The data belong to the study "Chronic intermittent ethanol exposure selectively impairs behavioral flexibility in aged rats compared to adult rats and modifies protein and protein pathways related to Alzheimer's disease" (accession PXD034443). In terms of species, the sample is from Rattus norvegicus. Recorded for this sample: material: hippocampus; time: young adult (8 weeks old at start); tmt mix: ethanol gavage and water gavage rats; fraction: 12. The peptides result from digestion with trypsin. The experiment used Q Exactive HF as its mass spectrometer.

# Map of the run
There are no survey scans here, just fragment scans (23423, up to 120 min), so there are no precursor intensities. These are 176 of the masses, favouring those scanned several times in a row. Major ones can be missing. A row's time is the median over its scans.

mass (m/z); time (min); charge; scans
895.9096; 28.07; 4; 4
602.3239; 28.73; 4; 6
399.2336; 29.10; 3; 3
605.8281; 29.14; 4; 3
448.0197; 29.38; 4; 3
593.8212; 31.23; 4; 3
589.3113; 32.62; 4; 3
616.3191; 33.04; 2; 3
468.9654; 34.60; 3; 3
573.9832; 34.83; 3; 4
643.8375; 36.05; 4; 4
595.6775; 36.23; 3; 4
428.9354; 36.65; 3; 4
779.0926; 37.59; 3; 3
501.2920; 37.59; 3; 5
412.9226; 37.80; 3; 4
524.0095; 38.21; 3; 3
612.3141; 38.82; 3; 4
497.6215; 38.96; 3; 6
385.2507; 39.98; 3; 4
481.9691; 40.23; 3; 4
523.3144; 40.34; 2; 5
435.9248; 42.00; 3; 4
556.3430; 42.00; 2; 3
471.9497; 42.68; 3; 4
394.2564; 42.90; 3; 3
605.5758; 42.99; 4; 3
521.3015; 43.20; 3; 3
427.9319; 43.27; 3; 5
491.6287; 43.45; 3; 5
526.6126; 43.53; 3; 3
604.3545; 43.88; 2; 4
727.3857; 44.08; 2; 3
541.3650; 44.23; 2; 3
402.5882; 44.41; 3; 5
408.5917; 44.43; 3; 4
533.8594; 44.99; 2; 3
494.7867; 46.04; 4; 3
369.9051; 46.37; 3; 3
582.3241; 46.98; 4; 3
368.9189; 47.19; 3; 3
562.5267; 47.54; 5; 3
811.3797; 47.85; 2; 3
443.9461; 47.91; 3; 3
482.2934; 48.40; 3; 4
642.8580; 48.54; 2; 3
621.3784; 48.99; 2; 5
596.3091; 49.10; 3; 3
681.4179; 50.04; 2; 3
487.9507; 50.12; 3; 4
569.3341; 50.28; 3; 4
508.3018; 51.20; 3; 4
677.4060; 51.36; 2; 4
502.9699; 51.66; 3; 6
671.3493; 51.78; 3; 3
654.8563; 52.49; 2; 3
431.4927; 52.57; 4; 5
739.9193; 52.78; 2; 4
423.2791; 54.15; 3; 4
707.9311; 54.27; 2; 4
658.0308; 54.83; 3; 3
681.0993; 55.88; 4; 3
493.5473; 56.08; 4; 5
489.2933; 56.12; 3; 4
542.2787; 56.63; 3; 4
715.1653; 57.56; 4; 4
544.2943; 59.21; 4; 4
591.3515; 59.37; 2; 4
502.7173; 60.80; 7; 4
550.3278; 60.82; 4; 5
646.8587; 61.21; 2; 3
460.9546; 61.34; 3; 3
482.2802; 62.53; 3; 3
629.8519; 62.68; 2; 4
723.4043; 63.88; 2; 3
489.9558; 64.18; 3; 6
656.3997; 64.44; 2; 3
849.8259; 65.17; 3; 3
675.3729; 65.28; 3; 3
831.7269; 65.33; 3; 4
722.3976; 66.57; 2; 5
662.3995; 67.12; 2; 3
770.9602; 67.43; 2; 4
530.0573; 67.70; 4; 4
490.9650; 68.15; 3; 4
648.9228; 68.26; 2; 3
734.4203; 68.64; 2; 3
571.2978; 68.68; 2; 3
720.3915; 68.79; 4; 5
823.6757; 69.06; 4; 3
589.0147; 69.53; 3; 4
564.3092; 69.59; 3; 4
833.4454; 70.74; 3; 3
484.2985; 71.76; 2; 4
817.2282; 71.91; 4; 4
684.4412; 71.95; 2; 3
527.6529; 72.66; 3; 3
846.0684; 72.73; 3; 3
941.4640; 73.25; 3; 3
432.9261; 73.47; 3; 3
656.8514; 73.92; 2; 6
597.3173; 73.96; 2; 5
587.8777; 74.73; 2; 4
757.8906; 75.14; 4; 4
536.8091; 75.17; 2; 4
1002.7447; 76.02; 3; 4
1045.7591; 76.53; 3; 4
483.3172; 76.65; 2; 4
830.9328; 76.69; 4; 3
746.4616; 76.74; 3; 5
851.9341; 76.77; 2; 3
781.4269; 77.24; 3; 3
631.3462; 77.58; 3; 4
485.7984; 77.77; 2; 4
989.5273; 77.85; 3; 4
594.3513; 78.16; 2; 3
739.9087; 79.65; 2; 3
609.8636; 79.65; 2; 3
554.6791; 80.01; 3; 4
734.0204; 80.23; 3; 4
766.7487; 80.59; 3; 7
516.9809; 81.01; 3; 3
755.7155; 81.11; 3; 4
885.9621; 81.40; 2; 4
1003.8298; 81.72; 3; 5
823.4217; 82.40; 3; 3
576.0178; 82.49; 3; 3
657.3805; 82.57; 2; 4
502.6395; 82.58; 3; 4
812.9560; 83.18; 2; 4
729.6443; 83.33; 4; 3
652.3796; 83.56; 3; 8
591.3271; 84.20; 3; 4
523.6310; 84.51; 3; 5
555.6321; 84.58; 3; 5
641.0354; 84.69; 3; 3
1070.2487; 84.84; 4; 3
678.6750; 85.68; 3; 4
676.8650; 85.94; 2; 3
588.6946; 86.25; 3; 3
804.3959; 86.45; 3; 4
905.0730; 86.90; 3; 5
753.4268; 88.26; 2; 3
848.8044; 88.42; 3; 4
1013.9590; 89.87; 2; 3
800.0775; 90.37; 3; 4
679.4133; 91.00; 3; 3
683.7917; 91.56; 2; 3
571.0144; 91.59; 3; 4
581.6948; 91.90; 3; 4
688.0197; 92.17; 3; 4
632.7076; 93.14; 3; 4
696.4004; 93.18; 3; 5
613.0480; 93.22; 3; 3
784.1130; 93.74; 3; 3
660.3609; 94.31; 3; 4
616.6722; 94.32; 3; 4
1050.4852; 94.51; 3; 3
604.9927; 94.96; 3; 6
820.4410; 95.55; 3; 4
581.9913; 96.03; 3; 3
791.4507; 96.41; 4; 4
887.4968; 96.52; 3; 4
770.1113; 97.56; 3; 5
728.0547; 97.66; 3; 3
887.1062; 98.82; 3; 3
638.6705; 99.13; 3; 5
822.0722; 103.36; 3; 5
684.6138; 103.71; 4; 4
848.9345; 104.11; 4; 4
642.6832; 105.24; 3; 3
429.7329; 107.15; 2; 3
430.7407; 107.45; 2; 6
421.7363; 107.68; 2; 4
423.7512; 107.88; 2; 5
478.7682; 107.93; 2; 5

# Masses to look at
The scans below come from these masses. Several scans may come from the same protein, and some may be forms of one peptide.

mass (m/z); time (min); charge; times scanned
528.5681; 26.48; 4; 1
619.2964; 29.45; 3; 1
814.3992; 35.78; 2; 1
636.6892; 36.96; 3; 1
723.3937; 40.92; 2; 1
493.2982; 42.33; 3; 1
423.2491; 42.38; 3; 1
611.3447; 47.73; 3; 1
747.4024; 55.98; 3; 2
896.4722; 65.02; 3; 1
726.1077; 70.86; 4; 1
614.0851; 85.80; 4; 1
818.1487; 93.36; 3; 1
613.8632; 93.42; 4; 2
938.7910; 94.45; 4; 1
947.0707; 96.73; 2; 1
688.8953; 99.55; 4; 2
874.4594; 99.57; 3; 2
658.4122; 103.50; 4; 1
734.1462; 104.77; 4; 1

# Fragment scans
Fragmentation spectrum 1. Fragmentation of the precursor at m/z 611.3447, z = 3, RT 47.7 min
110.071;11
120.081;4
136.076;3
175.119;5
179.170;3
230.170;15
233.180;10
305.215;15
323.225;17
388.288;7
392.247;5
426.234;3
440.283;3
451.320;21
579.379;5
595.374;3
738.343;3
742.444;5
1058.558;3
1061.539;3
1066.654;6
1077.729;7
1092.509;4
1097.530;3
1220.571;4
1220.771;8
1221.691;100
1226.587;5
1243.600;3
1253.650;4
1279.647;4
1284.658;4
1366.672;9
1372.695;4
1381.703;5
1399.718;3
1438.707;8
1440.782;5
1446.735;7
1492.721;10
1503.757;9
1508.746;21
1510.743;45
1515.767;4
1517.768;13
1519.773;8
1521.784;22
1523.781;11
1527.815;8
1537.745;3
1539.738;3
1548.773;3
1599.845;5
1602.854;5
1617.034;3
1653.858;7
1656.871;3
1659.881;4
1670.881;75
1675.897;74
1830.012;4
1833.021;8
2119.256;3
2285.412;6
Best match: no confident match

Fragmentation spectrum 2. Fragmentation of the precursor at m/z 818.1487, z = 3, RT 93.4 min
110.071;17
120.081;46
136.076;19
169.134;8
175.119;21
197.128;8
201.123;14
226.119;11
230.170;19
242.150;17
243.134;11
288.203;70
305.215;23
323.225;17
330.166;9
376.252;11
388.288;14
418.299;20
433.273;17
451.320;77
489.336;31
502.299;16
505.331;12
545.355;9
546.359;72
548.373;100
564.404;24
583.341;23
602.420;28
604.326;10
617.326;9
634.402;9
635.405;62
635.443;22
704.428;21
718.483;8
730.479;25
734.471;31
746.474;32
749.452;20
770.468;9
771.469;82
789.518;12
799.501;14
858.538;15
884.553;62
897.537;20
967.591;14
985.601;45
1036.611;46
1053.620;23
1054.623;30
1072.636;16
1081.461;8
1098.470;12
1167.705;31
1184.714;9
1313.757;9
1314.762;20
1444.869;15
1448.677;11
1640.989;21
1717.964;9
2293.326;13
Best match: [TMTpro]-QLPQLTSLELQYVSPK[TMTpro]
Match confidence: almost certain
Protein: Serine/threonine-protein kinase mTOR (Mtor, P42346)
Fragment ions: y1 (451.320); y2 (548.373); y3 (635.405); y4 (734.471); y5 (897.537); b1 (433.273); b2 (546.359); b4 (771.469); b5 (884.553); b6 (985.601); b7 (1072.636); b9 (1314.762); b6-H2O (967.591); b7-H2O (1054.623); b8-H2O (1167.705); int(SL) (201.123); int(PQ) (226.119); int(QL) (242.150); int(LE) (243.134); int(SLE) (330.166); immonium Y (136.076); whole tag (305.215)

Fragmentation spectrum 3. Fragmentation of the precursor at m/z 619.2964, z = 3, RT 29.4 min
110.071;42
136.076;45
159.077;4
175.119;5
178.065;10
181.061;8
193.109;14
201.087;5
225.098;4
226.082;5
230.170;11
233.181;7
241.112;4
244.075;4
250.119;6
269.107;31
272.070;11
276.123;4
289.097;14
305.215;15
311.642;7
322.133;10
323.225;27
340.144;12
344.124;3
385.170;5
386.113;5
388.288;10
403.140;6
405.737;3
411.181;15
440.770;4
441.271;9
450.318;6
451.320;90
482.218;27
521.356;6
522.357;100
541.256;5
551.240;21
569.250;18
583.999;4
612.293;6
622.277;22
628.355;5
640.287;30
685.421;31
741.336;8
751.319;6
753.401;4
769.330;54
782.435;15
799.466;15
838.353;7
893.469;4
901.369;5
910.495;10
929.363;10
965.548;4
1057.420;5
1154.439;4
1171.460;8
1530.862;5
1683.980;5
Best match: HMAAASAEC[Carbamidomethyl]QNYAK[TMTpro]
Match confidence: almost certain
Protein: Ribosome-binding protein 1 (Rrbp1, F1M853)
Fragment ions: y1 (451.320); y2 (522.357); y3 (685.421); y4 (799.466); b2 (269.107); b3 (340.144); b4 (411.181); b5 (482.218); b6 (569.250); b7 (640.287); b8 (769.330); b8^2 (385.170); b9 (929.363); b10 (1057.420); b11 (1171.460); y4-NH3 (782.435); y5-NH3 (910.495); b3-H2O (322.133); b6-H2O (551.240); b6-H2O^2 (276.123); b7-H2O (622.277); b7-H2O^2 (311.642); b8-H2O (751.319); b11-NH3 (1154.439); a2 (241.112); a6 (541.256); a7 (612.293); a8 (741.336); a9 (901.369); int(AS) (159.077); int(AE) (201.087); int(C[Carbamidomethyl]Q) (289.097); int(C[Carbamidomethyl]QN) (403.140); immonium H (110.071); immonium Y (136.076); whole tag (305.215)

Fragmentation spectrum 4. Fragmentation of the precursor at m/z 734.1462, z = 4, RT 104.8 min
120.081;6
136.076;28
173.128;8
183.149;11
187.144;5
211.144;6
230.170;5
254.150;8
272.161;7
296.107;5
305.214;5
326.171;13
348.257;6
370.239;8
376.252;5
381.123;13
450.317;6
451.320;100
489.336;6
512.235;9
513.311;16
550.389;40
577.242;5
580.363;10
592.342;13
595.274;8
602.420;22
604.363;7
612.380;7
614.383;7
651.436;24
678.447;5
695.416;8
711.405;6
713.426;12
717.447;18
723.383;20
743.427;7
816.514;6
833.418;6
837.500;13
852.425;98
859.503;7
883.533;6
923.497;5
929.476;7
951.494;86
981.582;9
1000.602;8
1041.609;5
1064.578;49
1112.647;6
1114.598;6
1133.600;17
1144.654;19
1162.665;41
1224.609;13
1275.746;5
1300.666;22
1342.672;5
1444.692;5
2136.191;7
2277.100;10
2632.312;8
Best match: [TMTpro]-WTMEVIC[Carbamidomethyl]YGLTLPLDGETVK[TMTpro]
Match confidence: almost certain
Protein: Ral GTPase-activating protein subunit beta (Ralgapb, P86410)
Fragment ions: y1 (451.320); y2 (550.389); y3 (651.436); y5 (837.500); y8 (1162.665); y9 (1275.746); b2 (592.342); b3 (723.383); b4 (852.425); b5 (951.494); b6 (1064.578); b7 (1224.609); b9 (1444.692); y8-H2O (1144.654); a5 (923.497); int(LP-CO) (183.149); int(LP) (211.144); int(GLT-H2O) (254.150); int(GLT) (272.161); int(PLD) (326.171); int(C[Carbamidomethyl]YG) (381.123); int(PLDGE) (512.235); immonium Y (136.076); whole tag (305.214)
Looks chimeric with: [TMTpro]-LGEIVTTIPTIGFNVETVEYK[TMTpro]/4 at m/z 733.67, with b3 (604.363); y2 (614.383); b4 (717.447); y3 (743.427); b5 (816.514)

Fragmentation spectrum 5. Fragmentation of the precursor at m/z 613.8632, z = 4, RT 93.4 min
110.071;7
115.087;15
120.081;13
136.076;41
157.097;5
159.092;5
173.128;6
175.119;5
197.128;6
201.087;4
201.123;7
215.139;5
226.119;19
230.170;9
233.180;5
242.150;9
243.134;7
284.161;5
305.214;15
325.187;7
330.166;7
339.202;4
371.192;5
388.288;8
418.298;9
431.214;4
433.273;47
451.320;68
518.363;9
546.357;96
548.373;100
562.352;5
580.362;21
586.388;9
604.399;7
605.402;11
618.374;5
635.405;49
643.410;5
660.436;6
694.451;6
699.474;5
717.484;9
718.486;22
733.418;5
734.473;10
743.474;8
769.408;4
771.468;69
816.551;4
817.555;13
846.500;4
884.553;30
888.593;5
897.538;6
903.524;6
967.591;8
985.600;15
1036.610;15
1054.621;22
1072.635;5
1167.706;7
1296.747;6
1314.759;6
The same neutral mass as scan 2, at another charge and at about the same time. The peaks in common include scan 2's b6, b7, b9, y1, y2, y3, y4 and y5.
Best match: [TMTpro]-QLPQLTSLELQYVSPK[TMTpro]
Match confidence: almost certain
Protein: Serine/threonine-protein kinase mTOR (Mtor, P42346)
Fragment ions: y1 (451.320); y2 (548.373); y3 (635.405); y4 (734.473); y5 (897.538); b1 (433.273); b2 (546.357); b3 (643.410); b4 (771.468); b5 (884.553); b6 (985.600); b7 (1072.635); b9 (1314.759); y3-NH3 (618.374); b6-H2O (967.591); b7-H2O (1054.621); b8-H2O (1167.706); b9-H2O (1296.747); a2 (518.363); a4 (743.474); int(SL-CO) (173.128); int(LT-H2O) (197.128); int(SL) (201.123); int(LT) (215.139); int(PQ) (226.119); int(QL) (242.150); int(LE) (243.134); int(VSP) (284.161); int(SLE) (330.166); int(LPQ) (339.202); int(ELQ) (371.192); int(TSLE) (431.214); immonium Y (136.076); whole tag (305.214)

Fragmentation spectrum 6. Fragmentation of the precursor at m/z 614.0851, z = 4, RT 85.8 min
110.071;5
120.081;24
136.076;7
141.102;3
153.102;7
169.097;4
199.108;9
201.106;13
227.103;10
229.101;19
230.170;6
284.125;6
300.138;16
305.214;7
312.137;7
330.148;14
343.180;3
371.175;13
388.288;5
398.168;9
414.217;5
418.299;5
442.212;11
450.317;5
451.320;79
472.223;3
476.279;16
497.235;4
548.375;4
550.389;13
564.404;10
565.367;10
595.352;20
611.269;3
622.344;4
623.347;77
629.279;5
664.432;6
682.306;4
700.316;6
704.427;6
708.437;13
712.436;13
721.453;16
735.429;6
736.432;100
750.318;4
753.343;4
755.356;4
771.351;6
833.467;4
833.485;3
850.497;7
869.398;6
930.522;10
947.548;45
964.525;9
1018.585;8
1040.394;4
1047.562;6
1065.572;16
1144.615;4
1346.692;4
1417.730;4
Best match: [TMTpro]-GGGFLPMTPMAAAPEGNVK[TMTpro]
Match confidence: almost certain
Protein: Inositol 1,4,5-trisphosphate-gated calcium channel ITPR1 (Itpr1, P29994)
Fragment ions: y1 (451.320); y2 (550.389); y3 (664.432); y4 (721.453); y5 (850.497); y6 (947.548); y7 (1018.585); b3 (476.279); b4 (623.347); b5 (736.432); b6 (833.485); b7 (964.525); b8 (1065.572); y4-NH3 (704.427); y5-NH3 (833.467); y6-NH3 (930.522); b8-H2O (1047.562); b9-H2O (1144.615); b11-H2O (1346.692); b12-H2O (1417.730); a4 (595.352); a5 (708.437); int(AP-CO) (141.102); int(AP) (169.097); int(TP) (199.108); int(PM-CO) (201.106); int(PE) (227.103); int(PM) (229.101); int(PEG) (284.125); int(PMA) (300.138); int(PMT-H2O) (312.137); int(PMT) (330.148); int(PMAA) (371.175); int(PEGN) (398.168); int(PMAAA) (442.212); int(PEGNV) (497.235); int(PMTPMA) (629.279); immonium F (120.081); whole tag (305.214)

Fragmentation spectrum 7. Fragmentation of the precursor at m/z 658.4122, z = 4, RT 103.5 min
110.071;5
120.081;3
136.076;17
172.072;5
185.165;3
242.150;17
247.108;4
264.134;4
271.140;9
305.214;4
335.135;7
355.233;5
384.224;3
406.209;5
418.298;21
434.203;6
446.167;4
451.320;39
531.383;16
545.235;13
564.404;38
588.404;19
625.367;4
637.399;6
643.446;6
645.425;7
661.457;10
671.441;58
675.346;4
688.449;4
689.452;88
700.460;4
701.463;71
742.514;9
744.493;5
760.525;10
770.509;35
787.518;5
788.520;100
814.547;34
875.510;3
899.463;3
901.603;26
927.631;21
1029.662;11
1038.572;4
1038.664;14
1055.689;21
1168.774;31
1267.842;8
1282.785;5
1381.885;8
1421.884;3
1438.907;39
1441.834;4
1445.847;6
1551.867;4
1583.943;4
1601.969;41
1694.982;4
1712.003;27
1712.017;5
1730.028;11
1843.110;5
Best match: [TMTpro]-LLGTVIQYGNVIQLLHLK[TMTpro]
Match confidence: almost certain
Protein: Inositol 1,4,5-trisphosphate-gated calcium channel ITPR1 (Itpr1, P29994)
Fragment ions: y1 (451.320); y2 (564.404); y3 (701.463); y4 (814.547); y5 (927.631); y6 (1055.689); y7 (1168.774); y8 (1267.842); y9 (1381.885); y10 (1438.907); y11 (1601.969); y12 (1730.028); y13 (1843.110); b1 (418.298); b2 (531.383); b3 (588.404); b4 (689.452); b5 (788.520); b6 (901.603); b7 (1029.662); y6-NH3 (1038.664); y10-NH3 (1421.884); b4-H2O (671.441); b5-H2O (770.509); a4 (661.457); a5 (760.525); int(GN) (172.072); int(IQ) (242.150); int(GNV) (271.140); int(YGN) (335.135); int(IQL) (355.233); int(GNVI) (384.224); int(YGNV) (434.203); immonium H (110.071); immonium Y (136.076); whole tag (305.214)

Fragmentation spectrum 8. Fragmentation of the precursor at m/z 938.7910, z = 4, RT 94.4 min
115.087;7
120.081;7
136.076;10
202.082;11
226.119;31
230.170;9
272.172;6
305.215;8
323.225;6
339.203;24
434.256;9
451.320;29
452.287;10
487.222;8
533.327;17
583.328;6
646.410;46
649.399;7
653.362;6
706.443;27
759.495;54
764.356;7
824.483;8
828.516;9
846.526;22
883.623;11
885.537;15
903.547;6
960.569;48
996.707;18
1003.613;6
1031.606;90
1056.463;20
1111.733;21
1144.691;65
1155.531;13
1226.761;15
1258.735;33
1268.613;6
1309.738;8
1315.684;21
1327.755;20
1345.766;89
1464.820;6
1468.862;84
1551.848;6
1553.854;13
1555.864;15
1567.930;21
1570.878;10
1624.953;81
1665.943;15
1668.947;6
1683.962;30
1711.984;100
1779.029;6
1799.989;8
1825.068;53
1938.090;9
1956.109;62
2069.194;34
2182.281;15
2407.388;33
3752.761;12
Best match: [TMTpro]-EVILSGGAINSPQLLMLSGVGNADDLK[TMTpro]K[TMTpro]
Match confidence: almost certain
Protein: Choline dehydrogenase, mitochondrial (Chdh, Q6UPE0)
Fragment ions: y1 (451.320); y2 (883.623); y3 (996.707); y4 (1111.733); y5 (1226.761); y6^2 (649.399); y8 (1468.862); y9 (1567.930); y10 (1624.953); y11 (1711.984); y12 (1825.068); y13 (1956.109); y14 (2069.194); y15 (2182.281); y17 (2407.388); b1 (434.256); b2 (533.327); b3 (646.410); b4 (759.495); b5 (846.526); b6 (903.547); b7 (960.569); b8 (1031.606); b9 (1144.691); b10 (1258.735); b11 (1345.766); b13 (1570.878); b14 (1683.962); y13-H2O (1938.090); b5-H2O (828.516); b6-H2O (885.537); b11-H2O (1327.755); b14-H2O (1665.943); b15-H2O (1779.029); a8 (1003.613); int(NS) (202.082); int(PQ) (226.119); int(PQL) (339.203); int(PQLL) (452.287); int(PQLLM) (583.328); whole tag (305.215)

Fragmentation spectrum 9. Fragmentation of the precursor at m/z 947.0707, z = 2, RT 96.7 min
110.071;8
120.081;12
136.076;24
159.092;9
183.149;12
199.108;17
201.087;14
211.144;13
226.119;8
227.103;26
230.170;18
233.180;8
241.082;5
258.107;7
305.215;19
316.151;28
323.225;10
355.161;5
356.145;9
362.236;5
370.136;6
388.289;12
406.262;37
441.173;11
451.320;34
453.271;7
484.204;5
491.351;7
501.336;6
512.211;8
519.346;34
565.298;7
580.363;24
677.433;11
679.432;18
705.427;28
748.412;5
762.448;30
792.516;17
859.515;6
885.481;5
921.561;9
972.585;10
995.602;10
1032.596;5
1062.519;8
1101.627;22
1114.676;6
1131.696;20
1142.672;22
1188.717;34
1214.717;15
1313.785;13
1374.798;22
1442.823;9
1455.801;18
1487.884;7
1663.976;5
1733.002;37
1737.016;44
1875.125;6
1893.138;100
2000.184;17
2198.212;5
Best match: [TMTpro]-TIWGPLELVEK[TMTpro]
Match confidence: almost certain
Protein: RUN and FYVE domain containing 2 (Rufy2, A0A8I5ZTG8)
Fragment ions: y1 (451.320); y2 (580.363); y3 (679.432); y4 (792.516); y5 (921.561); y7 (1131.696); y8 (1188.717); y9 (1374.798); y10 (1487.884); b1 (406.262); b2 (519.346); b3 (705.427); b4 (762.448); b6 (972.585); b7 (1101.627); b8 (1214.717); b9 (1313.785); b10 (1442.823); y7-NH3 (1114.676); b2-H2O (501.336); a2 (491.351); a3 (677.433); p (1893.138); int(PL-CO) (183.149); int(PL) (211.144); int(PLEL) (453.271); immonium W (159.092); whole tag (305.215)

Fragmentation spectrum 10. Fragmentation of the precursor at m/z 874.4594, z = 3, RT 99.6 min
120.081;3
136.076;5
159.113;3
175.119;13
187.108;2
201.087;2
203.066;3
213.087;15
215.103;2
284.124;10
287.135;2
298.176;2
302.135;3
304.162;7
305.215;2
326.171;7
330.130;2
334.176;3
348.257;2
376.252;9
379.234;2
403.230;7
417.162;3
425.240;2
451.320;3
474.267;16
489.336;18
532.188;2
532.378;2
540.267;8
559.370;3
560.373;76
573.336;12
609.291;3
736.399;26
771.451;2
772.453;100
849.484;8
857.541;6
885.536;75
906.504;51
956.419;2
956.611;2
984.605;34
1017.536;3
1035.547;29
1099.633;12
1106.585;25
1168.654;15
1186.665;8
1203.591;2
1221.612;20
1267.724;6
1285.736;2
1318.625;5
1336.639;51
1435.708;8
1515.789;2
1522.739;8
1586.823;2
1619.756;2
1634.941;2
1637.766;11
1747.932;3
Best match: [TMTpro]-ALAPDLVDSVDDAEGLYVAVER
Match confidence: almost certain
Protein: Beclin 1-associated autophagy-related key regulator (Atg14, D4A4K3)
Fragment ions: y1 (175.119); y2 (304.162); y3 (403.230); y4 (474.267); y5 (573.336); y6 (736.399); y7 (849.484); y8 (906.504); y9 (1035.547); y10 (1106.585); y11 (1221.612); y12 (1336.639); y13 (1435.708); y14 (1522.739); y15 (1637.766); b1 (376.252); b2 (489.336); b3 (560.373); b5 (772.453); b6 (885.536); b7 (984.605); b8 (1099.633); b9 (1186.665); b10 (1285.736); b12 (1515.789); b13 (1586.823); y2-NH3 (287.135); y9-H2O (1017.536); y11-H2O (1203.591); y12-H2O (1318.625); y15-H2O (1619.756); b9-H2O (1168.654); b10-H2O (1267.724); a1 (348.257); a3 (532.378); a6 (857.541); a7 (956.611); int(SV-CO) (159.113); int(SV) (187.108); int(AE) (201.087); int(DS) (203.066); int(PD) (213.087); int(VD) (215.103); int(APD) (284.124); int(VDS) (302.135); int(PDL) (326.171); int(VDD) (330.130); int(GLY) (334.176); int(DSVD) (417.162); int(PDLV) (425.240); int(PDLVD) (540.267); immonium Y (136.076); whole tag (305.215)

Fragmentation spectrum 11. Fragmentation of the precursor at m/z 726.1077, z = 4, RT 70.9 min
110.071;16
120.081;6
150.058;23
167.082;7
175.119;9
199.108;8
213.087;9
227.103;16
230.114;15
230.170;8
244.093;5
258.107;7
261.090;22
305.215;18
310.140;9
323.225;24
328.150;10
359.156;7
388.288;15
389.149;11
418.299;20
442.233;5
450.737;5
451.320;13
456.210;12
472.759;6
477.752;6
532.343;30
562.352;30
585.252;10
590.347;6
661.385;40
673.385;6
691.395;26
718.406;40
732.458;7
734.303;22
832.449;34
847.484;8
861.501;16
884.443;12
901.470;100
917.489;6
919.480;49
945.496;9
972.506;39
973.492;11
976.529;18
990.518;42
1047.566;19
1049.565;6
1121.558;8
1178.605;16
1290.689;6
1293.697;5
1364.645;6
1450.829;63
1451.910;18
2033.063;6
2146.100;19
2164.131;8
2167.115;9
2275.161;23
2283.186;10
Best match: [TMTpro]-LNEGNSAMAN[Deamidated]GIEK[TMTpro]EPETQEM
Match confidence: highly likely
Protein: Septin-9 (Septin9, Q9QZR6)
Fragment ions: y1 (150.058); y6 (734.303); b1 (418.299); b2 (532.343); b3 (661.385); b4 (718.406); b5 (832.449); b6 (919.480); b7 (990.518); b8 (1121.558); b11 (1364.645); y2-H2O (261.090); y3-H2O (389.149); b6-H2O (901.470); b7-H2O (972.506); b7-NH3 (973.492); int(EP-CO) (199.108); int(EP) (227.103); int(TQ) (230.114); int(NE) (244.093); int(QE) (258.107); int(PET-H2O) (310.140); int(PET) (328.150); int(ETQ) (359.156); int(PETQ) (456.210); int(EK[TMTpro]) (562.352); int(PETQE) (585.252); int(EK[TMTpro]E-H2O) (673.385); int(EK[TMTpro]E) (691.395); int(GIEK[TMTpro]) (732.458); whole tag (305.215)

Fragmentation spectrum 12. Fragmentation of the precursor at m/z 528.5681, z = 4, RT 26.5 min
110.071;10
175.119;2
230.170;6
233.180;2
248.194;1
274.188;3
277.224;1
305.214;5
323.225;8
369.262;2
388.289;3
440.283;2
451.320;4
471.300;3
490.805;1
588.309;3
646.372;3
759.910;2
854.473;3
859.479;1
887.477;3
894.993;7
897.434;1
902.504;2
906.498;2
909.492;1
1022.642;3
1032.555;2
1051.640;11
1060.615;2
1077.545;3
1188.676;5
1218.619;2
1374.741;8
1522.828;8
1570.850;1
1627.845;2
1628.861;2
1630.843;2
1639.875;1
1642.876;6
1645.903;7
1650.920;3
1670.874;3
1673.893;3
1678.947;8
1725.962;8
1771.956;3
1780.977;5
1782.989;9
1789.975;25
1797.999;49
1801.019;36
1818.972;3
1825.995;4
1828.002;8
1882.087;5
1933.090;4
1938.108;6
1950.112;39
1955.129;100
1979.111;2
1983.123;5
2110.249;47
Best match: [TMTpro]-K[TMTpro]GEGAPNQNRK[TMTpro]
Match confidence: highly likely
Protein: Ribosome-binding protein 1 (Rrbp1, F1M853)
Fragment ions: y1 (451.320); y6 (1060.615); y8 (1188.676); y10 (1374.741); b1^2 (369.262); b4^2 (490.805); b5 (1051.640); whole tag (305.214)

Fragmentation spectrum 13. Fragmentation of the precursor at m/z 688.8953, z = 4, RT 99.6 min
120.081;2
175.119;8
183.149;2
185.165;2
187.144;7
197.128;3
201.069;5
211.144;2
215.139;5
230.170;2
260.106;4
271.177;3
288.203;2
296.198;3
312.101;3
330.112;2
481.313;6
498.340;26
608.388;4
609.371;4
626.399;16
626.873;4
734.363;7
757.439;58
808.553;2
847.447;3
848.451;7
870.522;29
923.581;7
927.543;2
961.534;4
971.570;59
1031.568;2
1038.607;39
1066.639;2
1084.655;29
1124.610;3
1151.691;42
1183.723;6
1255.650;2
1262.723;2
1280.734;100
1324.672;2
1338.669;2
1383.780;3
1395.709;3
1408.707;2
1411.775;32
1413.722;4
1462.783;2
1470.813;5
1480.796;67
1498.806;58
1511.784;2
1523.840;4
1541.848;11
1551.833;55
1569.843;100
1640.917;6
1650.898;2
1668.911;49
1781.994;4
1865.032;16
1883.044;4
Best match: [TMTpro]-AK[TMTpro]DDLEMSAVITIMQPILR
Match confidence: almost certain
Protein: Inositol 1,4,5-trisphosphate-gated calcium channel ITPR1 (Itpr1, P29994)
Fragment ions: y1 (175.119); y2 (288.203); y4 (498.340); y5 (626.399); y6 (757.439); y7 (870.522); y8 (971.570); y9 (1084.655); y10 (1183.723); b2 (808.553); b3 (923.581); b4 (1038.607); b5 (1151.691); b6 (1280.734); b7 (1411.775); b8 (1498.806); b9 (1569.843); b10 (1668.911); b11 (1781.994); b12 (1883.044); y2-NH3 (271.177); y4-NH3 (481.313); y5-NH3 (609.371); y9-H2O (1066.639); b6-H2O (1262.723); b8-H2O (1480.796); b9-H2O (1551.833); b10-H2O (1650.898); b12-H2O (1865.032); a7 (1383.780); a8 (1470.813); a9 (1541.848); a10 (1640.917); int(PI-CO) (183.149); int(IT-CO) (187.144); int(IT-H2O) (197.128); int(PI) (211.144); int(IT) (215.139); int(MQ) (260.106)

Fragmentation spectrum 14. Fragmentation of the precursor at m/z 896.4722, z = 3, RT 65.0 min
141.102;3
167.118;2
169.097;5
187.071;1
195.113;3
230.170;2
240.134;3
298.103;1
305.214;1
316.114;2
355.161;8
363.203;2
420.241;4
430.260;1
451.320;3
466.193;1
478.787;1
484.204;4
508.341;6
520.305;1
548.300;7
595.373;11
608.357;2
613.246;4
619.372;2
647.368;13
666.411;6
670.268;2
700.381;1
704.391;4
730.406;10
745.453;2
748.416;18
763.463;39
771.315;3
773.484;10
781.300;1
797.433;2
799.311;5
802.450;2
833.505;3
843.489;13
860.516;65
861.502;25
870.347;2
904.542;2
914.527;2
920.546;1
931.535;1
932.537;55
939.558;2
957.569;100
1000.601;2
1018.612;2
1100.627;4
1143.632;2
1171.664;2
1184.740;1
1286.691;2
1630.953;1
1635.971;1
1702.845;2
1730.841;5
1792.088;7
Best match: [TMTpro]-DGAVTLAPAADEEGEPPPASGK[TMTpro]
Match confidence: almost certain
Protein: Spire-type actin nucleation factor 1 (Spire1, A0A0G2JZR0)
Fragment ions: y1 (451.320); y2 (508.341); y3 (595.373); y4 (666.411); y5 (763.463); y6 (860.516); y7 (957.569); y9 (1143.632); b1 (420.241); b3 (548.300); b4 (647.368); b5 (748.416); b6 (861.502); b7 (932.537); b9 (1100.627); b10 (1171.664); b11 (1286.691); b15 (1730.841); y5-H2O (745.453); y7-H2O (939.558); b5-H2O (730.406); b6-H2O (843.489); b7-H2O (914.527); a3 (520.305); a4 (619.372); a6 (833.505); a7 (904.542); a15 (1702.845); int(AP-CO) (141.102); int(PP-CO) (167.118); int(AP) (169.097); int(AD) (187.071); int(PP) (195.113); int(APA) (240.134); int(ADE-H2O) (298.103); int(ADE) (316.114); int(PAAD) (355.161); int(PPPA) (363.203); int(PAADE) (484.204); int(PAADEE) (613.246); whole tag (305.214)

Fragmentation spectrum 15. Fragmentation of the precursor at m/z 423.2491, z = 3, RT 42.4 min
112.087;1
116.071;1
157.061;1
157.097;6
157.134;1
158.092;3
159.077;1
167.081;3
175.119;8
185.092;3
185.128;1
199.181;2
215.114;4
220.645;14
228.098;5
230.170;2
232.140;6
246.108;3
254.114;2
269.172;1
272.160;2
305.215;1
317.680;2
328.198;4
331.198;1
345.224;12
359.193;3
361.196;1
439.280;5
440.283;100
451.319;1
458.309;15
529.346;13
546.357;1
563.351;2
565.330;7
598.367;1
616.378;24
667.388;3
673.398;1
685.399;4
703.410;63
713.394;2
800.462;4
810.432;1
Best match: [TMTpro]-YPSSALLGR
Match confidence: almost certain
Protein: Reticulon-3 (Rtn3, Q6RJR6)
Fragment ions: y1 (175.119); y2 (232.140); y3 (345.224); y4 (458.309); y5 (529.346); y6 (616.378); y7 (703.410); y8 (800.462); b2 (565.330); b5 (810.432); y1-NH3 (158.092); y2-NH3 (215.114); y3-NH3 (328.198); y6-H2O (598.367); y7-H2O (685.399); a1 (440.283); int(PS-CO) (157.097); int(AL-CO) (157.134); int(SA) (159.077); int(PS-H2O) (167.081); int(PS) (185.092); int(AL) (185.128); int(SSA-H2O) (228.098); int(SSA) (246.108); int(SAL) (272.160); int(SSAL) (359.193); immonium R-NH3 (112.087); whole tag (305.215)

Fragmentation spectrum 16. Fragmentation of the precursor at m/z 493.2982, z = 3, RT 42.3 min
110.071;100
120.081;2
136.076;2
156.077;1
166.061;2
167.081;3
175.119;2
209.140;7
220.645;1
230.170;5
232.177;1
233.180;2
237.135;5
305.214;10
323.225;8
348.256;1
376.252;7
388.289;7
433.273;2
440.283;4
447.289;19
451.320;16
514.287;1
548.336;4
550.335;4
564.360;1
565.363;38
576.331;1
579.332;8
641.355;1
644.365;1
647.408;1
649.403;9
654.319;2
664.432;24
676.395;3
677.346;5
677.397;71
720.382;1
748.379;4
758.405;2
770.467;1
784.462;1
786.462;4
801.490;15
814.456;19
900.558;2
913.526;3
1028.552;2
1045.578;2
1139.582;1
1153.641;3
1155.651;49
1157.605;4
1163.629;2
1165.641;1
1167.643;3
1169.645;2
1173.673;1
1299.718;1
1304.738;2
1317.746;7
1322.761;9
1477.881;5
Best match: [TMTpro]-AAMVHVNK[TMTpro]
Match confidence: almost certain
Protein: Reticulon-3 (Rtn3, Q6RJR6)
Fragment ions: y1 (451.320); y2 (565.363); y3 (664.432); y4 (801.490); y5 (900.558); b1 (376.252); b2 (447.289); b4 (677.397); b5 (814.456); b6 (913.526); b7^2 (514.287); y2-NH3 (548.336); y3-NH3 (647.408); y4-NH3 (784.462); a1 (348.256); a3 (550.335); a4 (649.403); a5 (786.462); p (1477.881); int(VH-CO) (209.140); int(VH) (237.135); immonium H (110.071); whole tag (305.214)

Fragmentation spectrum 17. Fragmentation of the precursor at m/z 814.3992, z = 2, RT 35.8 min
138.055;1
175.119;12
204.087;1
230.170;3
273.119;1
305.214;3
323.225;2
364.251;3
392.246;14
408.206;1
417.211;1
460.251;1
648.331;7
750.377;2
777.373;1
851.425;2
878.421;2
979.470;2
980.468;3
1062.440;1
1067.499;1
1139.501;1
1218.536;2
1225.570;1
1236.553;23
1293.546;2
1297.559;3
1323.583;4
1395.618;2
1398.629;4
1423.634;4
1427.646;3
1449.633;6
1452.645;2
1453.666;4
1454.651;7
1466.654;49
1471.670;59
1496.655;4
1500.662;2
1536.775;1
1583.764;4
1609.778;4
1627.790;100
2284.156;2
Best match: [TMTpro]-SPC[Carbamidomethyl]TTESTGLDR
Match confidence: almost certain
Protein: Reticulon-3 (Rtn3, Q6RJR6)
Fragment ions: y1 (175.119); y4 (460.251); y6 (648.331); y7 (777.373); y8 (878.421); y9 (979.470); y10 (1139.501); y11 (1236.553); b1 (392.246); b4 (750.377); b5 (851.425); b6 (980.468); b7 (1067.499); b9 (1225.570); y2-NH3 (273.119); y11-H2O (1218.536); a1 (364.251); p (1627.790); whole tag (305.214)

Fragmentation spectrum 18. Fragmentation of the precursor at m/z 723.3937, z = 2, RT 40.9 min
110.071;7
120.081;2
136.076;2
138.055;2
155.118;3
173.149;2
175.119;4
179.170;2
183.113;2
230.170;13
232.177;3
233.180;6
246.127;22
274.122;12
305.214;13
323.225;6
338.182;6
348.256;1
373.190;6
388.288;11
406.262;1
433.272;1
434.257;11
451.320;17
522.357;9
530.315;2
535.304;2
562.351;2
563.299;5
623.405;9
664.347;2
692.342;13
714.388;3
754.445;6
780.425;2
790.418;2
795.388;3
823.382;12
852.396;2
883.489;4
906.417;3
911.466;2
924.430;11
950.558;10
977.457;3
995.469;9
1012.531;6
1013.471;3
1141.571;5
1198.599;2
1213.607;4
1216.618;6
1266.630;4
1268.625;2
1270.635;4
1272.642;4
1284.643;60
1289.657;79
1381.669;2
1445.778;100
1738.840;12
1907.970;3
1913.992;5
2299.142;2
Best match: [TMTpro]-EEEMTAK[TMTpro]
Match confidence: almost certain
Protein: Golgin A4 (Golga4, A0ABK0L400)
Fragment ions: y1 (451.320); y2 (522.357); y3 (623.405); y4 (754.445); y5 (883.489); y6 (1012.531); b1 (434.257); b2 (563.299); b3 (692.342); b4 (823.382); b5 (924.430); b6 (995.469); b5-H2O (906.417); b6-H2O (977.457); a1 (406.262); a2 (535.304); a3 (664.347); a4 (795.388); p-H2O^2 (714.388); p (1445.778); whole tag (305.214)

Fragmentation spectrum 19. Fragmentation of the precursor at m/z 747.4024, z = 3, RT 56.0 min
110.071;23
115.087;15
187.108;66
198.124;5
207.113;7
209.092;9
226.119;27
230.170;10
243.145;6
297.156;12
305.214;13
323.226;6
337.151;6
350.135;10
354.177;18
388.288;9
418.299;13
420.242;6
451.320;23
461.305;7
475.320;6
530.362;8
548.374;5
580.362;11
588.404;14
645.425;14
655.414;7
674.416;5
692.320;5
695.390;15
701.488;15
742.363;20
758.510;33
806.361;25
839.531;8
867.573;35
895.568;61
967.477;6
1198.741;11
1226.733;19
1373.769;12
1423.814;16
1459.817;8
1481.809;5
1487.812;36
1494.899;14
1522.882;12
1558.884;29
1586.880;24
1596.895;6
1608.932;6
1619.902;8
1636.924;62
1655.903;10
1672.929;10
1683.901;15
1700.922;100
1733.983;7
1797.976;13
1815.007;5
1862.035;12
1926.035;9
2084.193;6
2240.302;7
Best match: [TMTpro]-IGLLGHPPHM[Oxidation]NVNPQQPA
Match confidence: almost certain
Protein: Inositol 1,4,5-trisphosphate-gated calcium channel ITPR1 (Itpr1, P29994)
Fragment ions: y2 (187.108); b1 (418.299); b2 (475.320); b3 (588.404); b4 (701.488); b5 (758.510); b6 (895.568); b9 (1226.733); b10 (1373.769); b11 (1487.812); b12 (1586.880); b13 (1700.922); b14 (1797.976); b15 (1926.035); y3-H2O (297.156); b11-CH4SO (1423.814); b12-CH4SO (1522.882); b13-CH4SO (1636.924); b13-NH3 (1683.901); b14-CH4SO (1733.983); b15-CH4SO (1862.035); a6 (867.573); a9 (1198.741); a11 (1459.817); a12 (1558.884); a13 (1672.929); int(PQ-CO) (198.124); int(PQ) (226.119); int(PQQ) (354.177); int(PPHM[Oxidation]NV) (692.320); immonium H (110.071); whole tag (305.214)

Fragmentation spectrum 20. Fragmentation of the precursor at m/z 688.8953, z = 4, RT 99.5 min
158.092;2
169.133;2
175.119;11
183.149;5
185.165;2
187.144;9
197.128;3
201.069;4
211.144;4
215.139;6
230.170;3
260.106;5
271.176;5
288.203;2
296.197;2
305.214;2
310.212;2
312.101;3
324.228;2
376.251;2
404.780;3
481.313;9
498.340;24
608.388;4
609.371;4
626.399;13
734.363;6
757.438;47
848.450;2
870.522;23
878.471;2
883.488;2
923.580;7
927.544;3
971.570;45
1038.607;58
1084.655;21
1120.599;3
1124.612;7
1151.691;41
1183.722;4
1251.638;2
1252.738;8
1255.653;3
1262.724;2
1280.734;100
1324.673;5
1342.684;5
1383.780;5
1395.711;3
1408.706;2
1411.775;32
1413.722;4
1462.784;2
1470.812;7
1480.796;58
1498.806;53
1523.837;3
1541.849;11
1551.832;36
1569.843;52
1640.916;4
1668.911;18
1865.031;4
The same precursor as scan 13 and at about the same time. Recurring here: scan 13's y2, y4, y5, y6, y7, y8, y9 and y10.
Best match: [TMTpro]-AK[TMTpro]DDLEMSAVITIMQPILR
Match confidence: almost certain
Protein: Inositol 1,4,5-trisphosphate-gated calcium channel ITPR1 (Itpr1, P29994)
Fragment ions: y1 (175.119); y2 (288.203); y4 (498.340); y5 (626.399); y6 (757.438); y7 (870.522); y8 (971.570); y9 (1084.655); y10 (1183.722); b1 (376.251); b2^2 (404.780); b3 (923.580); b4 (1038.607); b5 (1151.691); b6 (1280.734); b7 (1411.775); b8 (1498.806); b9 (1569.843); b10 (1668.911); y1-NH3 (158.092); y2-NH3 (271.176); y4-NH3 (481.313); y5-NH3 (609.371); b6-H2O (1262.724); b8-H2O (1480.796); b9-H2O (1551.832); b12-H2O (1865.031); a6 (1252.738); a7 (1383.780); a8 (1470.812); a9 (1541.849); a10 (1640.916); int(PI-CO) (183.149); int(IT-CO) (187.144); int(IT-H2O) (197.128); int(PI) (211.144); int(IT) (215.139); int(MQ) (260.106); int(PIL) (324.228); whole tag (305.214)

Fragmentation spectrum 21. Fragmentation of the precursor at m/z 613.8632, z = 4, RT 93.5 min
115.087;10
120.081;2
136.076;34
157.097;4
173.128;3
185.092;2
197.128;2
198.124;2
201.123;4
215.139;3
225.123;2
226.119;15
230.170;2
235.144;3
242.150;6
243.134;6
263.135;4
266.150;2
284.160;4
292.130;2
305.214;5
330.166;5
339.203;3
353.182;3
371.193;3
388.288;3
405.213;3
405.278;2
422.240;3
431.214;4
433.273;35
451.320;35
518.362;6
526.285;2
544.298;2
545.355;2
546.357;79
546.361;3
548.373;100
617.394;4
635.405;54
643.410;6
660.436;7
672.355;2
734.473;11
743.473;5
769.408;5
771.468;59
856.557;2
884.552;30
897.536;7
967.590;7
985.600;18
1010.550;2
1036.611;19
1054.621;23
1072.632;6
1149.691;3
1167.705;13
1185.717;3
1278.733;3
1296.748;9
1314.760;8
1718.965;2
Same precursor as scan 5 and at about the same time. Shared peaks include scan 5's b6, b7, b9, y1, y2, y3, y4 and y5.
Best match: [TMTpro]-QLPQLTSLELQYVSPK[TMTpro]
Match confidence: almost certain
Protein: Serine/threonine-protein kinase mTOR (Mtor, P42346)
Fragment ions: y1 (451.320); y2 (548.373); y3 (635.405); y4 (734.473); y5 (897.536); b1 (433.273); b2 (546.357); b3 (643.410); b4 (771.468); b5 (884.552); b6 (985.600); b7 (1072.632); b8 (1185.717); b9 (1314.760); b12 (1718.965); y3-H2O (617.394); b6-H2O (967.590); b7-H2O (1054.621); b8-H2O (1167.705); b9-H2O (1296.748); a1 (405.278); a2 (518.362); a4 (743.473); a5 (856.557); int(SP-CO) (157.097); int(SL-CO) (173.128); int(SP) (185.092); int(LT-H2O) (197.128); int(PQ-CO) (198.124); int(SL) (201.123); int(LT) (215.139); int(LE-H2O) (225.123); int(PQ) (226.119); int(QL) (242.150); int(LE) (243.134); int(VSP-H2O) (266.150); int(VSP) (284.160); int(QY) (292.130); int(SLE) (330.166); int(LPQ) (339.203); int(ELQ-H2O) (353.182); int(ELQ) (371.193); int(LQY) (405.213); int(TSLE) (431.214); immonium Y (136.076); whole tag (305.214)

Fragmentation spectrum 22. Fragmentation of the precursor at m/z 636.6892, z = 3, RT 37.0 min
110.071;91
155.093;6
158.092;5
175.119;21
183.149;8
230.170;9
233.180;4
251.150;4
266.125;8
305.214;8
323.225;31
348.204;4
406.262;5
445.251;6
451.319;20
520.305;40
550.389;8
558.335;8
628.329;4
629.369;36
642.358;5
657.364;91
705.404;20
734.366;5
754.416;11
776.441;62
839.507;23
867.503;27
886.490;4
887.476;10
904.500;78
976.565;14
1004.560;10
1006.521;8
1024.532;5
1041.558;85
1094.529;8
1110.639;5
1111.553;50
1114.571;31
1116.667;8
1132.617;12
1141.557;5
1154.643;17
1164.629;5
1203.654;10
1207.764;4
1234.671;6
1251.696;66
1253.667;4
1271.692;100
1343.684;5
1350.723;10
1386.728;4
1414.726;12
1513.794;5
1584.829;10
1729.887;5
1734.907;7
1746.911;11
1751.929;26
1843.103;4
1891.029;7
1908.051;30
Best match: [TMTpro]-TNHPLHQAFLQAAR
Match confidence: almost certain
Protein: Choline dehydrogenase, mitochondrial (Chdh, Q6UPE0)
Fragment ions: y1 (175.119); y4 (445.251); y5 (558.335); y6 (705.404); y7 (776.441); y8 (904.500); y9 (1041.558); y10 (1154.643); y11 (1251.696); b1 (406.262); b2 (520.305); b3 (657.364); b4 (754.416); b5 (867.503); b6 (1004.560); b7 (1132.617); b8 (1203.654); b9 (1350.723); y1-NH3 (158.092); y8-NH3 (887.476); y9-NH3 (1024.532); y11-NH3 (1234.671); a3 (629.369); a5 (839.507); a6 (976.565); p (1908.051); int(LH) (251.150); int(HQ) (266.125); int(HPL) (348.204); immonium H (110.071); whole tag (305.214)

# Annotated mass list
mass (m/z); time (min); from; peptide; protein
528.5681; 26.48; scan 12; [TMTpro]-K[TMTpro]GEGAPNQNRK[TMTpro]; Rrbp1
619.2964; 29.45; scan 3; HMAAASAEC[Carbamidomethyl]QNYAK[TMTpro]; Rrbp1
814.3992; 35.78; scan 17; [TMTpro]-SPC[Carbamidomethyl]TTESTGLDR; Rtn3
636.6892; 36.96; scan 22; [TMTpro]-TNHPLHQAFLQAAR; Chdh
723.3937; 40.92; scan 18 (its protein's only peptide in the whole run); [TMTpro]-EEEMTAK[TMTpro]; Golga4 (rests on one peptide)
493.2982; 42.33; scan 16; [TMTpro]-AAMVHVNK[TMTpro]; Rtn3
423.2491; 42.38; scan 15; [TMTpro]-YPSSALLGR; Rtn3
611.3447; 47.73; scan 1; no label; -
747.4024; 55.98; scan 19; [TMTpro]-IGLLGHPPHM[Oxidation]NVNPQQPA; Itpr1
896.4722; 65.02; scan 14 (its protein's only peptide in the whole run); [TMTpro]-DGAVTLAPAADEEGEPPPASGK[TMTpro]; Spire1 (rests on one peptide)
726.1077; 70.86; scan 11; [TMTpro]-LNEGNSAMAN[Deamidated]GIEK[TMTpro]EPETQEM; Septin9
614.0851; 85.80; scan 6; [TMTpro]-GGGFLPMTPMAAAPEGNVK[TMTpro]; Itpr1
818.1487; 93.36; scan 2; [TMTpro]-QLPQLTSLELQYVSPK[TMTpro]; Mtor
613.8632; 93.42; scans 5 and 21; [TMTpro]-QLPQLTSLELQYVSPK[TMTpro]; Mtor
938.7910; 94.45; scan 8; [TMTpro]-EVILSGGAINSPQLLMLSGVGNADDLK[TMTpro]K[TMTpro]; Chdh
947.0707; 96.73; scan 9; [TMTpro]-TIWGPLELVEK[TMTpro]; Rufy2
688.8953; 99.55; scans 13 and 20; [TMTpro]-AK[TMTpro]DDLEMSAVITIMQPILR; Itpr1
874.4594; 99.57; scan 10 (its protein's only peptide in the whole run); [TMTpro]-ALAPDLVDSVDDAEGLYVAVER; Atg14 (rests on one peptide)
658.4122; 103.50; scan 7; [TMTpro]-LLGTVIQYGNVIQLLHLK[TMTpro]; Itpr1
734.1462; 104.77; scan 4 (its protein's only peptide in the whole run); [TMTpro]-WTMEVIC[Carbamidomethyl]YGLTLPLDGETVK[TMTpro]; Ralgapb (rests on one peptide)

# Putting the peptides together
- Scans 3 and 12: 2 peptides of Ribosome-binding protein 1 (Rrbp1, F1M853). These scans cover residues 581-591 and 1255-1268 of its 1453 residues.
- Scans 6, 7, 13, 19 and 20: 4 peptides of Inositol 1,4,5-trisphosphate-gated calcium channel ITPR1 (Itpr1, P29994). These scans cover residues 110-127, 938-956, 1953-1971 and 2733-2750 of its 2750 residues.
- Scans 8 and 22: 2 peptides of Choline dehydrogenase, mitochondrial (Chdh, Q6UPE0). These scans cover residues 199-212 and 296-323 of its 599 residues.
- Scans 15, 16 and 17: 3 peptides of Reticulon-3 (Rtn3, Q6RJR6). These scans cover residues 271-279, 321-332 and 841-848 of its 940 residues.